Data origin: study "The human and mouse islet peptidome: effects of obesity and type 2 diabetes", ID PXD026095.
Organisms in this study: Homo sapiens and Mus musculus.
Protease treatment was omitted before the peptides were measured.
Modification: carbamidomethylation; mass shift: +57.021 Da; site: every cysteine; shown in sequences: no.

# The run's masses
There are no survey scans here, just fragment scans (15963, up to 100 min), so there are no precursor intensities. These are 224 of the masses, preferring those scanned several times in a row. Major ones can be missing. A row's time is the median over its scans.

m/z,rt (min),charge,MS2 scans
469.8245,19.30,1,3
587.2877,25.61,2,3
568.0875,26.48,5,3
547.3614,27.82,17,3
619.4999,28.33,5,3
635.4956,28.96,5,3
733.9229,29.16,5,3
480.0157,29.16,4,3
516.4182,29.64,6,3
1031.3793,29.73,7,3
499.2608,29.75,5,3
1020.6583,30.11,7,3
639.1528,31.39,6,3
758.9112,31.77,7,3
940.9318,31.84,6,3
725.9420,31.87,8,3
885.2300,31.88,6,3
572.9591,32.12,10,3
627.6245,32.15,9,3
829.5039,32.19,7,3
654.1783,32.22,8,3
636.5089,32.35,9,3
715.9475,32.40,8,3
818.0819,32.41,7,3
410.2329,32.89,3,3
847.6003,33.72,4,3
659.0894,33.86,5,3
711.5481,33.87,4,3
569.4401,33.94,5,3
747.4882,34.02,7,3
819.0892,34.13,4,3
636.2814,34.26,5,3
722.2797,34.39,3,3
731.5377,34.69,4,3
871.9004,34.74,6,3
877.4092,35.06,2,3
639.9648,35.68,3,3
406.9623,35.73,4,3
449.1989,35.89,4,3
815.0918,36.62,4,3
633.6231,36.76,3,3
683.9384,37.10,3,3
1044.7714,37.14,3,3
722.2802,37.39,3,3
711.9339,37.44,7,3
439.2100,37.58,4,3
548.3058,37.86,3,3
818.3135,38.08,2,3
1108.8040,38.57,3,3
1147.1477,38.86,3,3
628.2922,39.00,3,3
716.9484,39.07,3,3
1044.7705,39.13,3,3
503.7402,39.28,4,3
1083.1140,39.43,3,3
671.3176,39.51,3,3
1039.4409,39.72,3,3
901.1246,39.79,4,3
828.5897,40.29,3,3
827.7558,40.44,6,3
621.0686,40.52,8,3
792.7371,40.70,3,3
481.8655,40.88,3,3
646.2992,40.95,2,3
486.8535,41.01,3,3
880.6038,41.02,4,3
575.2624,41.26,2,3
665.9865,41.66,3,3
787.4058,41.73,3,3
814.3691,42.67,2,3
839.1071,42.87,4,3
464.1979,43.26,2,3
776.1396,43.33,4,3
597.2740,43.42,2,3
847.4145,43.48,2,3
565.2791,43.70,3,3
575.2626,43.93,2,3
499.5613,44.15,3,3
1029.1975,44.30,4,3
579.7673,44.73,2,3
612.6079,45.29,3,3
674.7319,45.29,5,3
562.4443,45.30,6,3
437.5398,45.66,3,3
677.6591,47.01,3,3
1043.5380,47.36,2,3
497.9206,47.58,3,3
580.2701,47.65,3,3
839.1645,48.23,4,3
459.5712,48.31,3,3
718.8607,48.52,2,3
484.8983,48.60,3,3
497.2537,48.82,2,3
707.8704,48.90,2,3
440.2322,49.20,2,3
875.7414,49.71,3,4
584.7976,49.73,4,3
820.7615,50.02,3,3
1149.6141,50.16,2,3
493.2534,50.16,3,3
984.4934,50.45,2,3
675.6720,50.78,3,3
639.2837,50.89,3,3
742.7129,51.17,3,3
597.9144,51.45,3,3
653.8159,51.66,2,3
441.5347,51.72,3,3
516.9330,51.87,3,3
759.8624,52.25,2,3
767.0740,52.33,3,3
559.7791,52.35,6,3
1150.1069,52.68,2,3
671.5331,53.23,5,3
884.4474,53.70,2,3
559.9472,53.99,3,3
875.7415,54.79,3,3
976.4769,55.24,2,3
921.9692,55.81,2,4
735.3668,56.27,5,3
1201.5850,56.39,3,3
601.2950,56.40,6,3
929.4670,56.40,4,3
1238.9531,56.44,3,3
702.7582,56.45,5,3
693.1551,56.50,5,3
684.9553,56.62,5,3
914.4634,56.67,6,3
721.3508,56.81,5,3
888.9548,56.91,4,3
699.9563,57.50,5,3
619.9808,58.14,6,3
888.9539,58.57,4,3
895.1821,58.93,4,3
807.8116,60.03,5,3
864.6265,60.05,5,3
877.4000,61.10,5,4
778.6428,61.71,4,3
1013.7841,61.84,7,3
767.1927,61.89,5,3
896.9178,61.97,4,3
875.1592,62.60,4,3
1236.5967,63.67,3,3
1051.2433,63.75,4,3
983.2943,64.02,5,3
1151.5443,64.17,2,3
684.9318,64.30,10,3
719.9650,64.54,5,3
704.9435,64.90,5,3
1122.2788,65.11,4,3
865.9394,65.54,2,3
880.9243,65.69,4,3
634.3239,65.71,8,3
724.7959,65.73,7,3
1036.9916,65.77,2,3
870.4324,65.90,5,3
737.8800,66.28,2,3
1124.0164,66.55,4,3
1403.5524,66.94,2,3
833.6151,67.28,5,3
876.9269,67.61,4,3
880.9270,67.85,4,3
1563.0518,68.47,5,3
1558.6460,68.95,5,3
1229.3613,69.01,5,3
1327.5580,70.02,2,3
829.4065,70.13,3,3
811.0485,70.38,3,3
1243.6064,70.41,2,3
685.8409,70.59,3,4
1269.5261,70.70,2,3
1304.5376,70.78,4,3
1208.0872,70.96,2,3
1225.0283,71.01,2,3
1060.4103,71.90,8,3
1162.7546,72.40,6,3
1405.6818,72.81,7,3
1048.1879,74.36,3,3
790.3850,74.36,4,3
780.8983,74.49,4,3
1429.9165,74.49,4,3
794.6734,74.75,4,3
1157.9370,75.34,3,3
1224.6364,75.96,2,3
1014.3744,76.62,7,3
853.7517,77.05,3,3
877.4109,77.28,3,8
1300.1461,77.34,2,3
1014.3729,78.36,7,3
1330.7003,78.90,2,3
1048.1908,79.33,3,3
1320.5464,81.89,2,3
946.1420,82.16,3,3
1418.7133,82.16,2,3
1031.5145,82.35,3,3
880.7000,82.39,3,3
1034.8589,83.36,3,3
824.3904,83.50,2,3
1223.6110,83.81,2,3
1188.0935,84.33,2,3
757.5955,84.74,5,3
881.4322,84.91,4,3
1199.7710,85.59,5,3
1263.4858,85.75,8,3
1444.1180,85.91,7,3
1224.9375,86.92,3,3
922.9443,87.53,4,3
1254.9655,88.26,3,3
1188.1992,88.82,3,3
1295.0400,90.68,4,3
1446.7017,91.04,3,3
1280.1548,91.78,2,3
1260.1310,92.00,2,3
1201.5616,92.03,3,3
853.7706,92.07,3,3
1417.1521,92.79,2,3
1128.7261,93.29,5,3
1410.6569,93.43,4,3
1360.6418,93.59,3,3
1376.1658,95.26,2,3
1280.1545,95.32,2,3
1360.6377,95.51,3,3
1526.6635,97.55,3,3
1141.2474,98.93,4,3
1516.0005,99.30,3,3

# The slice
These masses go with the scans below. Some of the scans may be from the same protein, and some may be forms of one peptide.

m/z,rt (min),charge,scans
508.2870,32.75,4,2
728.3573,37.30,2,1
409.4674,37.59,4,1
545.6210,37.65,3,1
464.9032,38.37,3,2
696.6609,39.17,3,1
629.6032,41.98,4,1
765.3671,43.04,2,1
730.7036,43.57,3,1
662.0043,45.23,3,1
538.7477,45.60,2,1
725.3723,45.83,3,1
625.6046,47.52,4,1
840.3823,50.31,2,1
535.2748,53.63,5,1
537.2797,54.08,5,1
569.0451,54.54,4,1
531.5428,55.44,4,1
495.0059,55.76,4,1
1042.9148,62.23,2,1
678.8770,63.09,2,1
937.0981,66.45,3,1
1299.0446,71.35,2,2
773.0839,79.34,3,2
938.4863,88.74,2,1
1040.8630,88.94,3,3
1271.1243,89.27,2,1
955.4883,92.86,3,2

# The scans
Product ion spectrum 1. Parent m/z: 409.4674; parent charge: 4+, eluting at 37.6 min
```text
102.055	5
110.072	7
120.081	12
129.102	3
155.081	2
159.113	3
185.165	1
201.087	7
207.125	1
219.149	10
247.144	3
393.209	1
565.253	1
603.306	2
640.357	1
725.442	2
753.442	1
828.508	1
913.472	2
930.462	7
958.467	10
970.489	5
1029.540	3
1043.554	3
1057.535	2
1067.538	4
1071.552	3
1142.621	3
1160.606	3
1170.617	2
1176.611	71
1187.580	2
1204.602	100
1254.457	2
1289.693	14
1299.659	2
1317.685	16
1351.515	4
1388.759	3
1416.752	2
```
Putative peptide: FVKQHLCGPHLVEA [near certain]
What each peak is:
- b2, 247.144
- b5, 640.357
- b6, 753.442
- b7, 913.472
- b8, 970.489
- b9, 1067.538
- b10, 1204.602
- b11, 1317.685
- b12, 1416.752
- y2-H2O, 201.087
- b10-NH3, 1187.580
- b11-H2O, 1299.659
- a2, 219.149
- a6, 725.442
- a10, 1176.611
- a11, 1289.693
- a12, 1388.759
- int GP, 155.081
- imm(E), 102.055
- imm(H), 110.072
- imm(F), 120.081

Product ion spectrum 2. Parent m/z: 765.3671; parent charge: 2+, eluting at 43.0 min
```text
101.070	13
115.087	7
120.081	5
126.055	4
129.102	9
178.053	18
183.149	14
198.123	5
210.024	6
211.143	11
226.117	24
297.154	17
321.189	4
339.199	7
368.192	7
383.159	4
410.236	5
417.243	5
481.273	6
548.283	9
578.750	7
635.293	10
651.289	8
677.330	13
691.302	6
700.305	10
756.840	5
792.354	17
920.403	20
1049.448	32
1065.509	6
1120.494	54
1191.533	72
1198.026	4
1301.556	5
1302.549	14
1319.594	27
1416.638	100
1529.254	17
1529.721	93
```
Putative peptide: LPQAAEQDEMRLE [near certain]
What each peak is:
- y3, 417.243
- y4, 548.283
- y5, 677.330
- y6, 792.354
- y7, 920.403
- y8, 1049.448
- y9, 1120.494
- y10, 1191.533
- y11, 1319.594
- y12, 1416.638
- b2, 211.143
- b3, 339.199
- b4, 410.236
- b5, 481.273
- b11++, 635.293
- y11-H2O, 1301.556
- y11-NH3, 1302.549
- y11-H2O++, 651.289
- y12-NH3++, 700.305
- b3-H2O, 321.189
- a2, 183.149
- prec-NH3++, 756.840
- prec, 1529.721
- int PQ-CO, 198.123
- int PQ, 226.117
- int PQA, 297.154
- int PQAA, 368.192
- imm(Q), 101.070

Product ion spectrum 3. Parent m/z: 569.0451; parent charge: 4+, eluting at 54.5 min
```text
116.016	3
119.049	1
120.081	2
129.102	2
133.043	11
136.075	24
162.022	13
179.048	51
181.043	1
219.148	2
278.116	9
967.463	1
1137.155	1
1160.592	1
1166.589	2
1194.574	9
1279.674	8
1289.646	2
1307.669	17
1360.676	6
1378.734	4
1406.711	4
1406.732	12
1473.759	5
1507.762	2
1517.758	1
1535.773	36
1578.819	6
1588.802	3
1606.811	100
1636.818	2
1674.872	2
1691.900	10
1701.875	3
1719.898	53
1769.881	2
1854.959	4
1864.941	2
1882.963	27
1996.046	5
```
Putative peptide: FVKQHLCGSHLVEALYLVC [near certain]
What each peak is:
- y1, 179.048
- y2, 278.116
- b10, 1194.574
- b11, 1307.669
- b12, 1406.732
- b13, 1535.773
- b14, 1606.811
- b15, 1719.898
- b16, 1882.963
- b17, 1996.046
- b11-H2O, 1289.646
- b13-H2O, 1517.758
- b14-H2O, 1588.802
- b15-H2O, 1701.875
- b16-H2O, 1864.941
- a2, 219.148
- a10, 1166.589
- a11, 1279.674
- a12, 1378.734
- a13, 1507.762
- a14, 1578.819
- a15, 1691.900
- a16, 1854.959
- imm(F), 120.081
- imm(C(cam)), 133.043
- imm(Y), 136.075

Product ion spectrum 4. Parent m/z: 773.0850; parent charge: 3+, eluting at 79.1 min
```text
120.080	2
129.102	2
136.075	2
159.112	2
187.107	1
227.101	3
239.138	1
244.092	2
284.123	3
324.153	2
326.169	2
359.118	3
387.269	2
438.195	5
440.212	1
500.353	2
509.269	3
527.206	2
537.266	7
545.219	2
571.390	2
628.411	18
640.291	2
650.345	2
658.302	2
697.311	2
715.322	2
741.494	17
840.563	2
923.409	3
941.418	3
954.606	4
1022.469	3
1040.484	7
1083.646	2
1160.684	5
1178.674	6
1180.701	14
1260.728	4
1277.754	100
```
Putative peptide: SVDQDLGPEVPPENVLGALLRV [near certain]
What each peak is:
- y3, 387.269
- y4, 500.353
- y5, 571.390
- y6, 628.411
- y7, 741.494
- y8, 840.563
- y9, 954.606
- y10, 1083.646
- y11, 1180.701
- y12, 1277.754
- b2, 187.107
- b5, 545.219
- b6, 658.302
- b7, 715.322
- b9, 941.418
- b10, 1040.484
- y12-NH3, 1260.728
- b3-H2O, 284.123
- b5-H2O, 527.206
- b6-H2O, 640.291
- b7-H2O, 697.311
- b9-H2O, 923.409
- b10-H2O, 1022.469
- a2, 159.112
- int PE, 227.101
- int DQ, 244.092
- int PPE, 324.153
- int PEV, 326.169
- int DQD, 359.118
- int PPEN, 438.195
- int PENV, 440.212
- int PPENV, 537.266
- int PPENVL, 650.345

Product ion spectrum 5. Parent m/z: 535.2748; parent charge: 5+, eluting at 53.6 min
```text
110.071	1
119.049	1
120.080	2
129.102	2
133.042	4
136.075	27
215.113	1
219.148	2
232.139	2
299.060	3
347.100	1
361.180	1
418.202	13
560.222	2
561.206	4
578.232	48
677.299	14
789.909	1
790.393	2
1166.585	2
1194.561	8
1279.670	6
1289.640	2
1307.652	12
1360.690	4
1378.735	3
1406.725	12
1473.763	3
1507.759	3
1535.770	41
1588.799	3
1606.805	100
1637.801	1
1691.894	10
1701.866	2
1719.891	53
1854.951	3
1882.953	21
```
Compared with scan 3, the neutral mass is about 399.19 Da heavier. The peaks in common include that scan's b11, b12, b13, b14, b15 and b16. Moved by the same mass: that scan's y1 to 578.232 (y5 here), y2 to 677.299 (y6 here).
Putative peptide: FVKQHLCGSHLVEALYLVCGERG [near certain]
What each peak is:
- y2, 232.139
- y3, 361.180
- y4, 418.202
- y5, 578.232
- y6, 677.299
- b11, 1307.652
- b12, 1406.725
- b13, 1535.770
- b14, 1606.805
- b15, 1719.891
- b16, 1882.953
- y2-NH3, 215.113
- y5-H2O, 560.222
- y5-NH3, 561.206
- b11-H2O, 1289.640
- b14-H2O, 1588.799
- b15-H2O, 1701.866
- a2, 219.148
- a11, 1279.670
- a12, 1378.735
- a13, 1507.759
- a15, 1691.894
- a16, 1854.951
- int CGE, 347.100
- imm(H), 110.071
- imm(F), 120.080
- imm(C(cam)), 133.042
- imm(Y), 136.075

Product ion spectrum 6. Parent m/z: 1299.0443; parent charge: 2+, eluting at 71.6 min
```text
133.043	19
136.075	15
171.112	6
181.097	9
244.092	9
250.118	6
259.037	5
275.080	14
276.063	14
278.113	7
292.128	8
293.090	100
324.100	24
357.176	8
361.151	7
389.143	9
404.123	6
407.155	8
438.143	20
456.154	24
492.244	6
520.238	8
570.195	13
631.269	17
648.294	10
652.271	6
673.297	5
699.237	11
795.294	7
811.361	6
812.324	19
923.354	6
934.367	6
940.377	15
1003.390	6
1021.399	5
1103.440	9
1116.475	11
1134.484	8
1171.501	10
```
Putative peptide: GIVDQCCTSICSLYQLENYCN [near certain]
What each peak is:
- y2, 293.090
- y3, 456.154
- y4, 570.195
- y5, 699.237
- y6, 812.324
- y7, 940.377
- y8, 1103.440
- b2, 171.112
- b6, 673.297
- b8, 934.367
- b9, 1021.399
- b10, 1134.484
- y2-H2O, 275.080
- y2-NH3, 276.063
- y3-H2O, 438.143
- y6-NH3, 795.294
- y7-NH3, 923.354
- b9-H2O, 1003.390
- b10-H2O, 1116.475
- int DQ, 244.092
- int NY-CO, 250.118
- int NY, 278.113
- int YQ, 292.128
- int YC, 324.100
- int LEN, 357.176
- int SIC, 361.151
- int ENY-H2O, 389.143
- int DQC, 404.123
- int ENY, 407.155
- int SLYQ, 492.244
- int LENY, 520.238
- imm(C(cam)), 133.043
- imm(Y), 136.075

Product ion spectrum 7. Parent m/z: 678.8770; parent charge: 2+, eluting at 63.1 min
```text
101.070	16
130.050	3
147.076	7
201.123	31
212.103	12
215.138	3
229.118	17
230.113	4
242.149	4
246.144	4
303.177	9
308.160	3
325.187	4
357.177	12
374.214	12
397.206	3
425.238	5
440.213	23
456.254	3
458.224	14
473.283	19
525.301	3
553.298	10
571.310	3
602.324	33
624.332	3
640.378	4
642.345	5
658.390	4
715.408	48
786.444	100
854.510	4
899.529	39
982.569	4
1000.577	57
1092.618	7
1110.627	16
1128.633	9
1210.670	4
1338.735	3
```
Putative peptide: DLQTLALEVARQ [near certain]
What each peak is:
- y1, 147.076
- y2, 303.177
- y3, 374.214
- y4, 473.283
- y5, 602.324
- y6, 715.408
- y7, 786.444
- y8, 899.529
- y9, 1000.577
- y10, 1128.633
- b2, 229.118
- b3, 357.177
- b4, 458.224
- b5, 571.310
- b6, 642.345
- b11, 1210.670
- y1-NH3, 130.050
- y4-NH3, 456.254
- y9-H2O, 982.569
- y10-H2O, 1110.627
- b4-H2O, 440.213
- b5-H2O, 553.298
- b6-H2O, 624.332
- a2, 201.123
- int QT-H2O, 212.103
- int TL, 215.138
- int QT, 230.113
- int LQ, 242.149
- imm(Q), 101.070

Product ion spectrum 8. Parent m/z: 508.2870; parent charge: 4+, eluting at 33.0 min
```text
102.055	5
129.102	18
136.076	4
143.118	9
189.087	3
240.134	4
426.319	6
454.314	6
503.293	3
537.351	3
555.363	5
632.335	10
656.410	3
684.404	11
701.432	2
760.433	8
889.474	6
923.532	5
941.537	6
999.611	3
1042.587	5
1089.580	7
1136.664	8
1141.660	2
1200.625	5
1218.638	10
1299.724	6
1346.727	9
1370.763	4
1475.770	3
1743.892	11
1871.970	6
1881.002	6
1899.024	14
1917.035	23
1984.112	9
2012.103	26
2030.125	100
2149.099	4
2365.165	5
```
Putative peptide: LRAITEKETVEKERQSI [near certain]
What each peak is:
- y4, 503.293
- y5, 632.335
- y6, 760.433
- y7, 889.474
- y9, 1089.580
- y10, 1218.638
- y11, 1346.727
- y12, 1475.770
- y16, 1917.035
- b4, 454.314
- b5, 555.363
- b6, 684.404
- b8, 941.537
- b9, 1042.587
- b10, 1141.660
- b16, 1899.024
- y10-H2O, 1200.625
- y15-NH3, 1743.892
- b5-H2O, 537.351
- b8-H2O, 923.532
- b16-H2O, 1881.002
- a4, 426.319
- a6, 656.410
- prec, 2030.125
- imm(E), 102.055
Likely co-fragmented peptide: AVSEYNKGSNDAYHSRAIQVVRA/5 at m/z 507.86, with y9 999.611, y10 1136.664, y11 1299.724, y12 1370.763, y17 1871.970, y19 2149.099, y21 2365.165

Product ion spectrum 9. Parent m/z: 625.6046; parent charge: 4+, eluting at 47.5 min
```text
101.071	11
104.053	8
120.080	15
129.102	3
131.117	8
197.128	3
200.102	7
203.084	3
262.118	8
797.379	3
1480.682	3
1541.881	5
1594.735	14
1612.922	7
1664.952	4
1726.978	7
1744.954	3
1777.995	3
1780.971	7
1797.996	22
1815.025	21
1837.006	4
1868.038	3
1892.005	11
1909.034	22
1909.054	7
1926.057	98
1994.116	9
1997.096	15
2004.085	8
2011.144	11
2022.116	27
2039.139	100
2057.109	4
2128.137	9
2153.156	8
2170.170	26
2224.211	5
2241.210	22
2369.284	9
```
Putative peptide: FNIDKAKNLRAKAAANAQLMAQI-[-0.9840] [very likely]
What each peak is:
- y1, 131.117
- b2, 262.118
- b14, 1541.881
- b15, 1612.922
- b17, 1797.996
- b18, 1926.057
- b19, 2039.139
- b20, 2170.170
- b21, 2241.210
- b22, 2369.284
- b17-NH3, 1780.971
- b18-NH3, 1909.034
- b19-NH3, 2022.116
- b20-NH3, 2153.156
- a19, 2011.144
- int AQ, 200.102
- int MA, 203.084
- imm(Q), 101.071
- imm(M), 104.053
- imm(F), 120.080

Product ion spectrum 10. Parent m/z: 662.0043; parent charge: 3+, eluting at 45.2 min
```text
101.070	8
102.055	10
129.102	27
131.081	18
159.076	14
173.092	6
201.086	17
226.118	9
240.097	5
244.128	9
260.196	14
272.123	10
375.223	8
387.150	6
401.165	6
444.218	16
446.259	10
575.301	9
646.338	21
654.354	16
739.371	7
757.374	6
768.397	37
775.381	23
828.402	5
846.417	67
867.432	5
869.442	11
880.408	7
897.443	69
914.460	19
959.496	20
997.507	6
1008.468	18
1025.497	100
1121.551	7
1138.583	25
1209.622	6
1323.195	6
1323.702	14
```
Putative peptide: SAERPLNEQIAEAEADKI [near certain]
What each peak is:
- y2, 260.196
- y3, 375.223
- y4, 446.259
- y5, 575.301
- y6, 646.338
- y7, 775.381
- y8, 846.417
- y9, 959.496
- b2, 159.076
- b4, 444.218
- b6, 654.354
- b7, 768.397
- b8, 897.443
- b9, 1025.497
- b10, 1138.583
- b11, 1209.622
- y7-H2O, 757.374
- y8-H2O, 828.402
- b8-NH3, 880.408
- b9-NH3, 1008.468
- b10-NH3, 1121.551
- a2, 131.081
- a8, 869.442
- a9, 997.507
- int AE-CO, 173.092
- int AE, 201.086
- int DK, 244.128
- int AEA, 272.123
- int AEAD, 387.150
- int AEAE, 401.165
- imm(Q), 101.070
- imm(E), 102.055

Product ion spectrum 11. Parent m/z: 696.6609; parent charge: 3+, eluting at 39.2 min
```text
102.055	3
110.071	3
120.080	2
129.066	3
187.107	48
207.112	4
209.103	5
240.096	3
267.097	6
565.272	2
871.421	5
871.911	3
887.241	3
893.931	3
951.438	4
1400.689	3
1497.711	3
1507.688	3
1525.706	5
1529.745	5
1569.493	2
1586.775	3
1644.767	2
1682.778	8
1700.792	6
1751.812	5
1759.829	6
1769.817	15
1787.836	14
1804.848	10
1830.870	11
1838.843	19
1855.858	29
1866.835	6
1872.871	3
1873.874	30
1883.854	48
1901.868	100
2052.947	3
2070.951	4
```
Putative peptide: EQDEMRLELQRSANSNPA [very likely]
What each peak is:
- y2, 187.107
- y16, 1830.870
- b14, 1700.792
- b15, 1787.836
- b16, 1901.868
- b16++, 951.438
- b2-H2O, 240.096
- b12-H2O, 1497.711
- b14-H2O, 1682.778
- b15-H2O, 1769.817
- b16-H2O, 1883.854
- a1, 102.055
- a15, 1759.829
- a16, 1873.874

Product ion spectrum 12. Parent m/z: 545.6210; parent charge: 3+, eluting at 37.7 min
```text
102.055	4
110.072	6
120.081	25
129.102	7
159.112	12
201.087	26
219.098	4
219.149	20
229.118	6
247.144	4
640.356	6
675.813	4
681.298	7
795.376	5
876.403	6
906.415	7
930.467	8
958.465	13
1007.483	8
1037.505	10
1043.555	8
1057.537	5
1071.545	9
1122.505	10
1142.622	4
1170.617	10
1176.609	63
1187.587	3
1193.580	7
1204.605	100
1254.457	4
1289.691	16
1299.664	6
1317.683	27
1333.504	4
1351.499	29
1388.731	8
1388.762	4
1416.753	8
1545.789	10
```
Same neutral mass as scan 1, at another charge and at about the same time. The peaks in common include that scan's b2, b5, b10, b11 and b12.
Putative peptide: FVKQHLCGPHLVEA [very likely]
What each peak is:
- y2, 219.098
- b2, 247.144
- b5, 640.356
- b10, 1204.605
- b11, 1317.683
- b12, 1416.753
- b13, 1545.789
- y2-H2O, 201.087
- b10-NH3, 1187.587
- b11-H2O, 1299.664
- a2, 219.149
- a10, 1176.609
- a11, 1289.691
- a12, 1388.762
- int VE, 229.118
- imm(E), 102.055
- imm(H), 110.072
- imm(F), 120.081

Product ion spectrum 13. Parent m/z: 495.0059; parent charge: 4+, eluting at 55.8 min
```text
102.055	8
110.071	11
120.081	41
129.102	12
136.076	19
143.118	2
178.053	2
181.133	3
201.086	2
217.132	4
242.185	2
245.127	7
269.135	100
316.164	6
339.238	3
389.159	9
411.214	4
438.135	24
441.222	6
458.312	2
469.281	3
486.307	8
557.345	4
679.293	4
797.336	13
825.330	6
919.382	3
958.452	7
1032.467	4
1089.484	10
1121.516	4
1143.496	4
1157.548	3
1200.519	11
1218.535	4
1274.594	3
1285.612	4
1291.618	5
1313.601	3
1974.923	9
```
Putative peptide: KLPFAEGLYHFYHNGLA [near certain]
What each peak is:
- y8, 958.452
- y9, 1121.516
- y11, 1291.618
- b2, 242.185
- b3, 339.238
- b4, 486.307
- b5, 557.345
- y11-NH3, 1274.594
- b4-NH3, 469.281
- a4, 458.312
- int PFA, 316.164
- imm(E), 102.055
- imm(H), 110.071
- imm(F), 120.081
- imm(Y), 136.076

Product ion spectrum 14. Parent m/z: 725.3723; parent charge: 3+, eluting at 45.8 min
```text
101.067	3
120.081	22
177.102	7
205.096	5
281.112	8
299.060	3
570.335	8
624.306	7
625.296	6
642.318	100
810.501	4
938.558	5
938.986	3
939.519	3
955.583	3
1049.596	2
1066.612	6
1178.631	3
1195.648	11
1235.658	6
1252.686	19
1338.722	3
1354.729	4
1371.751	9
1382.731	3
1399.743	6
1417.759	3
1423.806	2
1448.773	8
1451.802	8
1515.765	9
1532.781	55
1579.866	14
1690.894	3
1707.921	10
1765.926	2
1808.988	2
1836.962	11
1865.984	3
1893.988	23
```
Putative peptide: QLERDPRIKMALQQEGFD [very likely]
What each peak is:
- y2, 281.112
- y13, 1532.781
- b5, 642.318
- b11, 1338.722
- b12, 1451.802
- b13, 1579.866
- b14, 1707.921
- b15, 1836.962
- b16, 1893.988
- y13-NH3, 1515.765
- b5-H2O, 624.306
- b5-NH3, 625.296
- b14-NH3, 1690.894
- b16-NH3++, 938.986
- a12, 1423.806
- a15, 1808.988
- a16, 1865.984
- int GF-CO, 177.102
- int GF, 205.096
- imm(F), 120.081

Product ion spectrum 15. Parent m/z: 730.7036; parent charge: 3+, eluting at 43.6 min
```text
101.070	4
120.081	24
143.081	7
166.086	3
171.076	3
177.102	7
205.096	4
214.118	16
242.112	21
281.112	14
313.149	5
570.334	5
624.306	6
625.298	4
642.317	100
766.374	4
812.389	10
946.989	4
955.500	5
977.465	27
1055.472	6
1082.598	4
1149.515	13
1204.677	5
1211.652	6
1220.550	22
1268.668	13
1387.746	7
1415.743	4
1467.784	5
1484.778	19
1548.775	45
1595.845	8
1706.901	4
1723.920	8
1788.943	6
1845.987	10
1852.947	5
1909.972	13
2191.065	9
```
Compared with scan 14, the neutral mass is about 15.99 Da heavier. Shared peaks include that scan's b5 and y2. Shifted by that mass: scan 14's b12 to 1467.784, b13 to 1595.845, b14 to 1723.920, b15 to 1852.947, b16 to 1909.972.
Putative peptide: QLERDPRIKM[+15.9949]ALQQEGFD [very likely]
What each peak is:
- y2, 281.112
- y13, 1548.775
- b5, 642.317
- b12, 1467.784
- b13, 1595.845
- b14, 1723.920
- b15, 1852.947
- b16, 1909.972
- b16++, 955.500
- y13-CH4SO, 1484.778
- y13-NH3++, 766.374
- b5-H2O, 624.306
- b5-NH3, 625.298
- b5-NH3++, 313.149
- b14-NH3, 1706.901
- b15-CH4SO, 1788.943
- b16-CH4SO, 1845.987
- b16-NH3++, 946.989
- a1, 101.070
- int GF-CO, 177.102
- int GF, 205.096
- imm(F), 120.081

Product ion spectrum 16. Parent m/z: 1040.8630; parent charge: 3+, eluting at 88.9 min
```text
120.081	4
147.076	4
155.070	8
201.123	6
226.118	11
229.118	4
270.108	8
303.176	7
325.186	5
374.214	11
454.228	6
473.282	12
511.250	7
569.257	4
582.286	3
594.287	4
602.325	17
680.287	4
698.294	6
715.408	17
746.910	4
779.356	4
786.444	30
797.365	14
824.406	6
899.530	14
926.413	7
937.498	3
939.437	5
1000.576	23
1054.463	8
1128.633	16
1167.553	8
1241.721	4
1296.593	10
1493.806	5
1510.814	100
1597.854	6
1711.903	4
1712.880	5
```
Putative peptide: none found

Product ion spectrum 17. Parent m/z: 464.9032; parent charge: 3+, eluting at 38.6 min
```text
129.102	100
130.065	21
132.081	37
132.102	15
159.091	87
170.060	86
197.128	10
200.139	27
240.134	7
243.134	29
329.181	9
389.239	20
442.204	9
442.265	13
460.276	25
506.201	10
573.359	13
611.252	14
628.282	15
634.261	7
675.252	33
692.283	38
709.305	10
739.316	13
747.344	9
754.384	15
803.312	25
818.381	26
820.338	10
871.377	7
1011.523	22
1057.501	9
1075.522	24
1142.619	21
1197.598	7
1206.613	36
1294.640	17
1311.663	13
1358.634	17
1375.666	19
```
Putative peptide: WSRM[+15.9949]DQLAKEL [very likely]
What each peak is:
- y1, 132.102
- y3, 389.239
- y4, 460.276
- y5, 573.359
- y10, 1206.613
- b5, 692.283
- b6, 820.338
- y2-H2O, 243.134
- y4-H2O, 442.265
- y10-CH4SO, 1142.619
- b5-CH4SO, 628.282
- b5-NH3, 675.252
- b6-NH3, 803.312
- b10-CH4SO, 1197.598
- int AKE, 329.181
- int SRM[+15.9949]D, 506.201
- imm(W), 159.091

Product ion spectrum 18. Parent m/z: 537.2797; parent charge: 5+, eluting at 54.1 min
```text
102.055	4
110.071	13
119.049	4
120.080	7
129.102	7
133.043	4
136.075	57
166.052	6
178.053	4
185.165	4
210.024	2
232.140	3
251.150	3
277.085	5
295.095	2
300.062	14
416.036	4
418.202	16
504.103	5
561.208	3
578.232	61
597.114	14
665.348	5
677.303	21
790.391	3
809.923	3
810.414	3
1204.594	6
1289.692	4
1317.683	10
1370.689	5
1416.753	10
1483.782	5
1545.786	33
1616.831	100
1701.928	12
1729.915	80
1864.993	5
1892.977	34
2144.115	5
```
Relative to scan 12, this peptide measures about 1047.52 Da heavier. Shared peaks include scan 12's b10, b11, b12 and b13.
Putative peptide: FVKQHLCGPHLVEALYLVCGERG [near certain]
What each peak is:
- y2, 232.140
- y4, 418.202
- y5, 578.232
- y6, 677.303
- y7, 790.391
- b10, 1204.594
- b11, 1317.683
- b12, 1416.753
- b13, 1545.786
- b14, 1616.831
- b15, 1729.915
- b16, 1892.977
- y5-NH3, 561.208
- a11, 1289.692
- a15, 1701.928
- a16, 1864.993
- int HL, 251.150
- imm(E), 102.055
- imm(H), 110.071
- imm(F), 120.080
- imm(C(cam)), 133.043
- imm(Y), 136.075

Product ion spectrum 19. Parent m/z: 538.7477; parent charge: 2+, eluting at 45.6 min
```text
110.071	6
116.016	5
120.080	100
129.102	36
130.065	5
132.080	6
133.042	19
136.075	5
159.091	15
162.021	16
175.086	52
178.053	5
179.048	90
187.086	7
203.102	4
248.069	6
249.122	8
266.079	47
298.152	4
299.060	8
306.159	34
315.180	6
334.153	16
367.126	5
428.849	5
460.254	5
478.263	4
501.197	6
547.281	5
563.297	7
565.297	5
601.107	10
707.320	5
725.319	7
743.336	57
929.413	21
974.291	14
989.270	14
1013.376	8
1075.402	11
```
Putative peptide: FWKTFTSC [near certain]
What each peak is:
- y1, 179.048
- y2, 266.079
- y3, 367.126
- y6, 743.336
- y7, 929.413
- b2, 334.153
- b4, 563.297
- y2-H2O, 248.069
- y6-H2O, 725.319
- a2, 306.159
- int TF, 249.122
- int WK, 315.180
- int KTFT, 478.263
- imm(F), 120.080
- imm(C(cam)), 133.042
- imm(W), 159.091

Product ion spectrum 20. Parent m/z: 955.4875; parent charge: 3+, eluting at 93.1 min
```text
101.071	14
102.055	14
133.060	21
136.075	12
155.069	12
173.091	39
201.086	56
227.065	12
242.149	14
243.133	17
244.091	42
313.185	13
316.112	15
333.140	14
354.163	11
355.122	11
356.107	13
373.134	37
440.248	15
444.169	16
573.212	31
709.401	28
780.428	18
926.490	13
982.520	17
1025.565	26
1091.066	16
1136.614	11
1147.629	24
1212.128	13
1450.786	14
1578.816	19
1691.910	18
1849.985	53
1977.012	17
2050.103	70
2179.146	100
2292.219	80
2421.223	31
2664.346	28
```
Putative peptide: QELARELERTSHQLQEAQQQLESL [toss-up]
What each peak is:
- y20++, 1212.128
- b12, 1450.786
- b13, 1578.816
- b14, 1691.910
- b3-NH3, 354.163
- a1, 101.071
- imm(E), 102.055

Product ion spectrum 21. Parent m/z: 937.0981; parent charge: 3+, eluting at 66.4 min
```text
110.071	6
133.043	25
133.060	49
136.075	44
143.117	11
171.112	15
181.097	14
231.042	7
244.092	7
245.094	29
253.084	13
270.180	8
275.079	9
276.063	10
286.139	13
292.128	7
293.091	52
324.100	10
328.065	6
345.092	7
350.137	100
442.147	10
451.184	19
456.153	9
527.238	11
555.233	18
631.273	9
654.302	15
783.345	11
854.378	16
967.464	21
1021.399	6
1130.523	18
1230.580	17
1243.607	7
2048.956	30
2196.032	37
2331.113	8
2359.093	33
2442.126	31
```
Putative peptide: CGSHLVEALYLVCGERGFFYTPM[+15.9949]S [near certain]
What each peak is:
- y2, 253.084
- y3, 350.137
- y4, 451.184
- b4, 442.147
- b5, 555.233
- b6, 654.302
- b7, 783.345
- b8, 854.378
- b9, 967.464
- b10, 1130.523
- b11, 1243.607
- b18, 2048.956
- b19, 2196.032
- b20, 2359.093
- b21++, 1230.580
- y3-CH4SO, 286.139
- b21-H2O, 2442.126
- a1, 133.043
- a5, 527.238
- a20, 2331.113
- int PM[+15.9949], 245.094
- imm(H), 110.071
- imm(Y), 136.075

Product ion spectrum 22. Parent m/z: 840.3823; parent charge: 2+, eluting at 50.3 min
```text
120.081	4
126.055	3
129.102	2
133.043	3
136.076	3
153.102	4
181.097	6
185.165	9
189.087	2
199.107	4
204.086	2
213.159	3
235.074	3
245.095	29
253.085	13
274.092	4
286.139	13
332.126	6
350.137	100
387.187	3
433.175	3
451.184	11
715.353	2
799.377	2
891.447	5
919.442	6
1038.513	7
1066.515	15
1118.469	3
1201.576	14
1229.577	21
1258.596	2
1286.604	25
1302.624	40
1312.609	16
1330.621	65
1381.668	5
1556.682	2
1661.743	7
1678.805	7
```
Relative to scan 21, this peptide measures about 1129.52 Da lighter. Shared peaks include that scan's y2, y3 and y4. Moved by the same mass: scan 21's b18 to 919.442 (b8 here), b19 to 1066.515 (b9 here), b20 to 1229.577 (b10 here).
Putative peptide: LVCGERGFFYTPM[+15.9949]S [near certain]
What each peak is:
- y2, 253.085
- y3, 350.137
- y4, 451.184
- b2, 213.159
- b6, 715.353
- b8, 919.442
- b9, 1066.515
- b10, 1229.577
- b11, 1330.621
- y2-CH4SO, 189.087
- y2-H2O, 235.074
- y3-CH4SO, 286.139
- y3-H2O, 332.126
- y4-CH4SO, 387.187
- y4-H2O, 433.175
- b11-H2O, 1312.609
- a2, 185.165
- a8, 891.447
- a9, 1038.513
- a10, 1201.576
- a11, 1302.624
- int TP-H2O, 181.097
- int TP, 199.107
- int PM[+15.9949], 245.095
- imm(F), 120.081
- imm(C(cam)), 133.043
- imm(Y), 136.076

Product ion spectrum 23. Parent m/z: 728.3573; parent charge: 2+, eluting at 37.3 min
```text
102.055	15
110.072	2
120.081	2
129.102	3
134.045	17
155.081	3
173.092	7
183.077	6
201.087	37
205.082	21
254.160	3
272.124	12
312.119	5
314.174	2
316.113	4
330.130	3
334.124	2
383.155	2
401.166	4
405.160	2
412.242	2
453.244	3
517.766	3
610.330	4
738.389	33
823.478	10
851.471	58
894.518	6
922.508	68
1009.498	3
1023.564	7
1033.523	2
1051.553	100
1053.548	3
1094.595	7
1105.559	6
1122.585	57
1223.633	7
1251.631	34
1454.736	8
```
Putative peptide: RPLNEQIAEAEAD [near certain]
What each peak is:
- y1, 134.045
- y2, 205.082
- y3, 334.124
- y4, 405.160
- b2, 254.160
- b5, 610.330
- b6, 738.389
- b7, 851.471
- b8, 922.508
- b9, 1051.553
- b10, 1122.585
- b11, 1251.631
- y3-H2O, 316.113
- b8-NH3++, 453.244
- b9-NH3++, 517.766
- b10-NH3, 1105.559
- a7, 823.478
- a8, 894.518
- a9, 1023.564
- a10, 1094.595
- a11, 1223.633
- int AE-CO, 173.092
- int AE-H2O, 183.077
- int AE, 201.087
- int AEA, 272.124
- int EAE-H2O, 312.119
- int IAE, 314.174
- int EAE, 330.130
- int AEAE, 401.166
- imm(E), 102.055

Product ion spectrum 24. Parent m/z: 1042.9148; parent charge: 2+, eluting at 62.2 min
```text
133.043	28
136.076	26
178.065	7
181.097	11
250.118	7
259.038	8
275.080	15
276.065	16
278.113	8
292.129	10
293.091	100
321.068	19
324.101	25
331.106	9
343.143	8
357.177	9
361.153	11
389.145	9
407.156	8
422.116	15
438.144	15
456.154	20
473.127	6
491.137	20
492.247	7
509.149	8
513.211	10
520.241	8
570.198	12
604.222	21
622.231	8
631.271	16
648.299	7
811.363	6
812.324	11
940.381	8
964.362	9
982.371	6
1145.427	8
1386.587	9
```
Against scan 6, this peptide measures about 512.26 Da lighter. The peaks in common include scan 6's y2, y3, y4, y6 and y7. Moved by the same mass: scan 6's b8 to 422.116 (b3 here), b9 to 509.149 (b4 here), b10 to 622.231 (b5 here).
Putative peptide: CCTSICSLYQLENYCN [near certain]
What each peak is:
- y2, 293.091
- y3, 456.154
- y4, 570.198
- y6, 812.324
- y7, 940.381
- b2, 321.068
- b3, 422.116
- b4, 509.149
- b5, 622.231
- b8, 982.371
- b11, 1386.587
- y2-H2O, 275.080
- y2-NH3, 276.065
- y3-H2O, 438.144
- b4-H2O, 491.137
- b5-H2O, 604.222
- b8-H2O, 964.362
- a1, 133.043
- int NY-CO, 250.118
- int NY, 278.113
- int YQ, 292.129
- int YC, 324.101
- int SIC-H2O, 343.143
- int LEN, 357.177
- int SIC, 361.153
- int ENY-H2O, 389.145
- int ENY, 407.156
- int SLYQ, 492.247
- int LENY, 520.241
- imm(Y), 136.076

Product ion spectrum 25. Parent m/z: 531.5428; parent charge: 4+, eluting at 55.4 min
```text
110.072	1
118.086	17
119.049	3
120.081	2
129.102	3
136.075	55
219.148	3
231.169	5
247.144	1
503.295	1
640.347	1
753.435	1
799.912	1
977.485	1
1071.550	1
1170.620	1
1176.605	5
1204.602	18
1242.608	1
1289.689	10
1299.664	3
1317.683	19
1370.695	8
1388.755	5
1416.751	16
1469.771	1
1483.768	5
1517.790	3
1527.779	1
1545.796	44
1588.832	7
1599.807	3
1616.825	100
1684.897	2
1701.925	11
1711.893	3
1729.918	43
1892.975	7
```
Compared with scan 12, the neutral mass is about 488.30 Da heavier. Shared peaks include scan 12's b2, b5, b10, b11, b12 and b13.
Putative peptide: FVKQHLCGPHLVEALYLV [near certain]
What each peak is:
- y1, 118.086
- y2, 231.169
- y12, 1370.695
- y13, 1483.768
- b2, 247.144
- b4, 503.295
- b5, 640.347
- b6, 753.435
- b10, 1204.602
- b11, 1317.683
- b12, 1416.751
- b13, 1545.796
- b14, 1616.825
- b15, 1729.918
- b16, 1892.975
- b11-H2O, 1299.664
- b13-H2O, 1527.779
- b14-NH3, 1599.807
- b14-H2O++, 799.912
- b15-H2O, 1711.893
- a2, 219.148
- a10, 1176.605
- a11, 1289.689
- a12, 1388.755
- a13, 1517.790
- a14, 1588.832
- a15, 1701.925
- imm(H), 110.072
- imm(F), 120.081
- imm(Y), 136.075

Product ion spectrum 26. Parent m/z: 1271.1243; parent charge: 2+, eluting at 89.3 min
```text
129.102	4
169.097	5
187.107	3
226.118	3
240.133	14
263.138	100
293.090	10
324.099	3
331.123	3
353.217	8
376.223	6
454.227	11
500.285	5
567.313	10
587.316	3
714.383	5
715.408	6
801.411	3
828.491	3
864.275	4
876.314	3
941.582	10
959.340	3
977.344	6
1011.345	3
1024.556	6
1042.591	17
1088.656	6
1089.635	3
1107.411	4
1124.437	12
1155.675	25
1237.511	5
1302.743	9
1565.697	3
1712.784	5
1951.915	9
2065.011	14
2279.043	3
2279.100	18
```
Putative peptide: DVPAALFSKLLFTDDSDSENLPF [very likely]
What each peak is:
- y2, 263.138
- y3, 376.223
- b5, 454.227
- b6, 567.313
- b7, 714.383
- b8, 801.411
- b10, 1042.591
- b11, 1155.675
- b12, 1302.743
- b21, 2279.100
- a2, 187.107
- int PA, 169.097
- int PAA, 240.133
- int SEN, 331.123
- int PAAL, 353.217
- int PAALF, 500.285
- int PAALFS, 587.316

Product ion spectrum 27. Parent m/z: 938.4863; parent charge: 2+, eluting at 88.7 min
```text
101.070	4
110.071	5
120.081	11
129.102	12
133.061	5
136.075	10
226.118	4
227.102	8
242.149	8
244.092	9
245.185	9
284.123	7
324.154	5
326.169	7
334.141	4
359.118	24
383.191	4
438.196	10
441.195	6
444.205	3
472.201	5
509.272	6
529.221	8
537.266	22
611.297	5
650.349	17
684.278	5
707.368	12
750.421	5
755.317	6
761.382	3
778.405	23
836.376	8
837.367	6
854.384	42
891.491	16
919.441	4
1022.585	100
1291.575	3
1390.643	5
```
Putative peptide: DQDLGPEVPPENVLGALL [near certain]
What each peak is:
- y2, 245.185
- y10, 1022.585
- b2, 244.092
- b3, 359.118
- b4, 472.201
- b5, 529.221
- b7, 755.317
- b8, 854.384
- b12, 1291.575
- b13, 1390.643
- b8-H2O, 836.376
- a4, 444.205
- int PE, 227.102
- int LGA, 242.149
- int GPE, 284.123
- int PPE, 324.154
- int PEV, 326.169
- int DLGP, 383.191
- int PPEN, 438.196
- int PPENV, 537.266
- int PPENVL, 650.349
- imm(Q), 101.070
- b8-H2O iso1, 837.367

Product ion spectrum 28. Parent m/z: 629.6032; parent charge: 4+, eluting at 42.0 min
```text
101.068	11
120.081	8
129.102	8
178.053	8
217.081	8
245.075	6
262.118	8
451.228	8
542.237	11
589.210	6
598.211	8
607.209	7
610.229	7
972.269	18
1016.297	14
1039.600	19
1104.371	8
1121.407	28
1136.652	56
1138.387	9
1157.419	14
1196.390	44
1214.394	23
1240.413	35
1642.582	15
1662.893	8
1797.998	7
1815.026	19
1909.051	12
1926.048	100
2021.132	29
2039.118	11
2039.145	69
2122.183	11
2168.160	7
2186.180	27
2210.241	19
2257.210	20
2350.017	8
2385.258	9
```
Compared with scan 9, the neutral mass is about 15.99 Da heavier. Shared peaks include scan 9's b2, b17, b18 and b19. Shifted by that mass: scan 9's b20 to 2186.180, b21 to 2257.210, b22 to 2385.258.
Putative peptide: FNIDKAKNLRAKAAANAQLM[+15.9949]AQI-[-0.9840] [very likely]
What each peak is:
- b2, 262.118
- b17, 1797.998
- b18, 1926.048
- b19, 2039.145
- b20, 2186.180
- b21, 2257.210
- b22, 2385.258
- b18-NH3, 1909.051
- b19-H2O, 2021.132
- b20-CH4SO, 2122.183
- b20-H2O, 2168.160
- imm(Q), 101.068
- imm(F), 120.081

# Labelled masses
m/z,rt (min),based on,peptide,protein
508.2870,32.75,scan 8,LRAITEKETVEKERQSI,Scg3
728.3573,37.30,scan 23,RPLNEQIAEAEAD,Scg3
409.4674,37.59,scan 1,FVKQHLCGPHLVEA,Ins1
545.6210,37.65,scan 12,FVKQHLCGPHLVEA,Ins1
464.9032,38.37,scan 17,WSRM[+15.9949]DQLAKEL,Chga
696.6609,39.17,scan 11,EQDEMRLELQRSANSNPA,Sst
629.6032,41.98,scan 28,FNIDKAKNLRAKAAANAQLM[+15.9949]AQI-[-0.9840],Ucn3
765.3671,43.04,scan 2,LPQAAEQDEMRLE,Sst
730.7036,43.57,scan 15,QLERDPRIKM[+15.9949]ALQQEGFD,Pcsk2
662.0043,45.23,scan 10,SAERPLNEQIAEAEADKI,Scg3
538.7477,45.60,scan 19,FWKTFTSC,Sst
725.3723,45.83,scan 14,QLERDPRIKMALQQEGFD,Pcsk2
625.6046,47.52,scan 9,FNIDKAKNLRAKAAANAQLMAQI-[-0.9840],Ucn3
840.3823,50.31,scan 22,LVCGERGFFYTPM[+15.9949]S,Ins2
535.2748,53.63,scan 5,FVKQHLCGSHLVEALYLVCGERG,Ins2
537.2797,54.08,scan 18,FVKQHLCGPHLVEALYLVCGERG,Ins1
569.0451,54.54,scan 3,FVKQHLCGSHLVEALYLVC,Ins2
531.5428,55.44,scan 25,FVKQHLCGPHLVEALYLV,Ins1
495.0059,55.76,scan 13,KLPFAEGLYHFYHNGLA,Pcsk2
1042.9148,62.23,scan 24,CCTSICSLYQLENYCN,Ins2 (or a close relative)
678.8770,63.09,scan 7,DLQTLALEVARQ,Ins1
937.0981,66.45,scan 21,CGSHLVEALYLVCGERGFFYTPM[+15.9949]S,Ins2
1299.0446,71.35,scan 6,GIVDQCCTSICSLYQLENYCN,Ins2 (or a close relative)
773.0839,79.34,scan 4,SVDQDLGPEVPPENVLGALLRV,Pcsk1n
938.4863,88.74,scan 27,DQDLGPEVPPENVLGALL,Pcsk1n
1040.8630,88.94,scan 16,unassigned,-
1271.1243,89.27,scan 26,DVPAALFSKLLFTDDSDSENLPF,Pyy
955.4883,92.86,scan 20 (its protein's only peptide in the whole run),QELARELERTSHQLQEAQQQLESL (uncertain),"Cracr2a, if the peptide is right (rests on one peptide)"

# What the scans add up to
- Scans 1, 7, 12, 18 and 25: 4 peptides of Insulin-1 (Ins1, P01325, Mus musculus). These scans cover residues 25-47 and 74-85 of its 108 residues.
- Scans 2, 11 and 19: 3 peptides of Somatostatin (Sst, P60041, Mus musculus). These scans cover residues 73-95 and 109-116 of its 116 residues.
- Scans 3, 5, 6, 21, 22 and 24: 6 peptides of Insulin-2 (Ins2, P01326, Mus musculus). These scans cover residues 25-54 and 90-110 of its 110 residues. 2 of the peptides could also come from a close relative.
- Scans 4 and 27: 2 peptides of ProSAAS (Pcsk1n, Q9QXV0, Mus musculus). These scans cover residues 219-240 of its 258 residues.
- Scans 8, 10 and 23: 3 peptides of Secretogranin-3 (Scg3, P47867, Mus musculus). These scans cover residues 40-57 and 81-97 of its 471 residues.
- Scans 13, 14 and 15: 2 peptides of Neuroendocrine convertase 2 (Pcsk2, P21661, Mus musculus). These scans cover residues 58-74 and 87-104 of its 637 residues.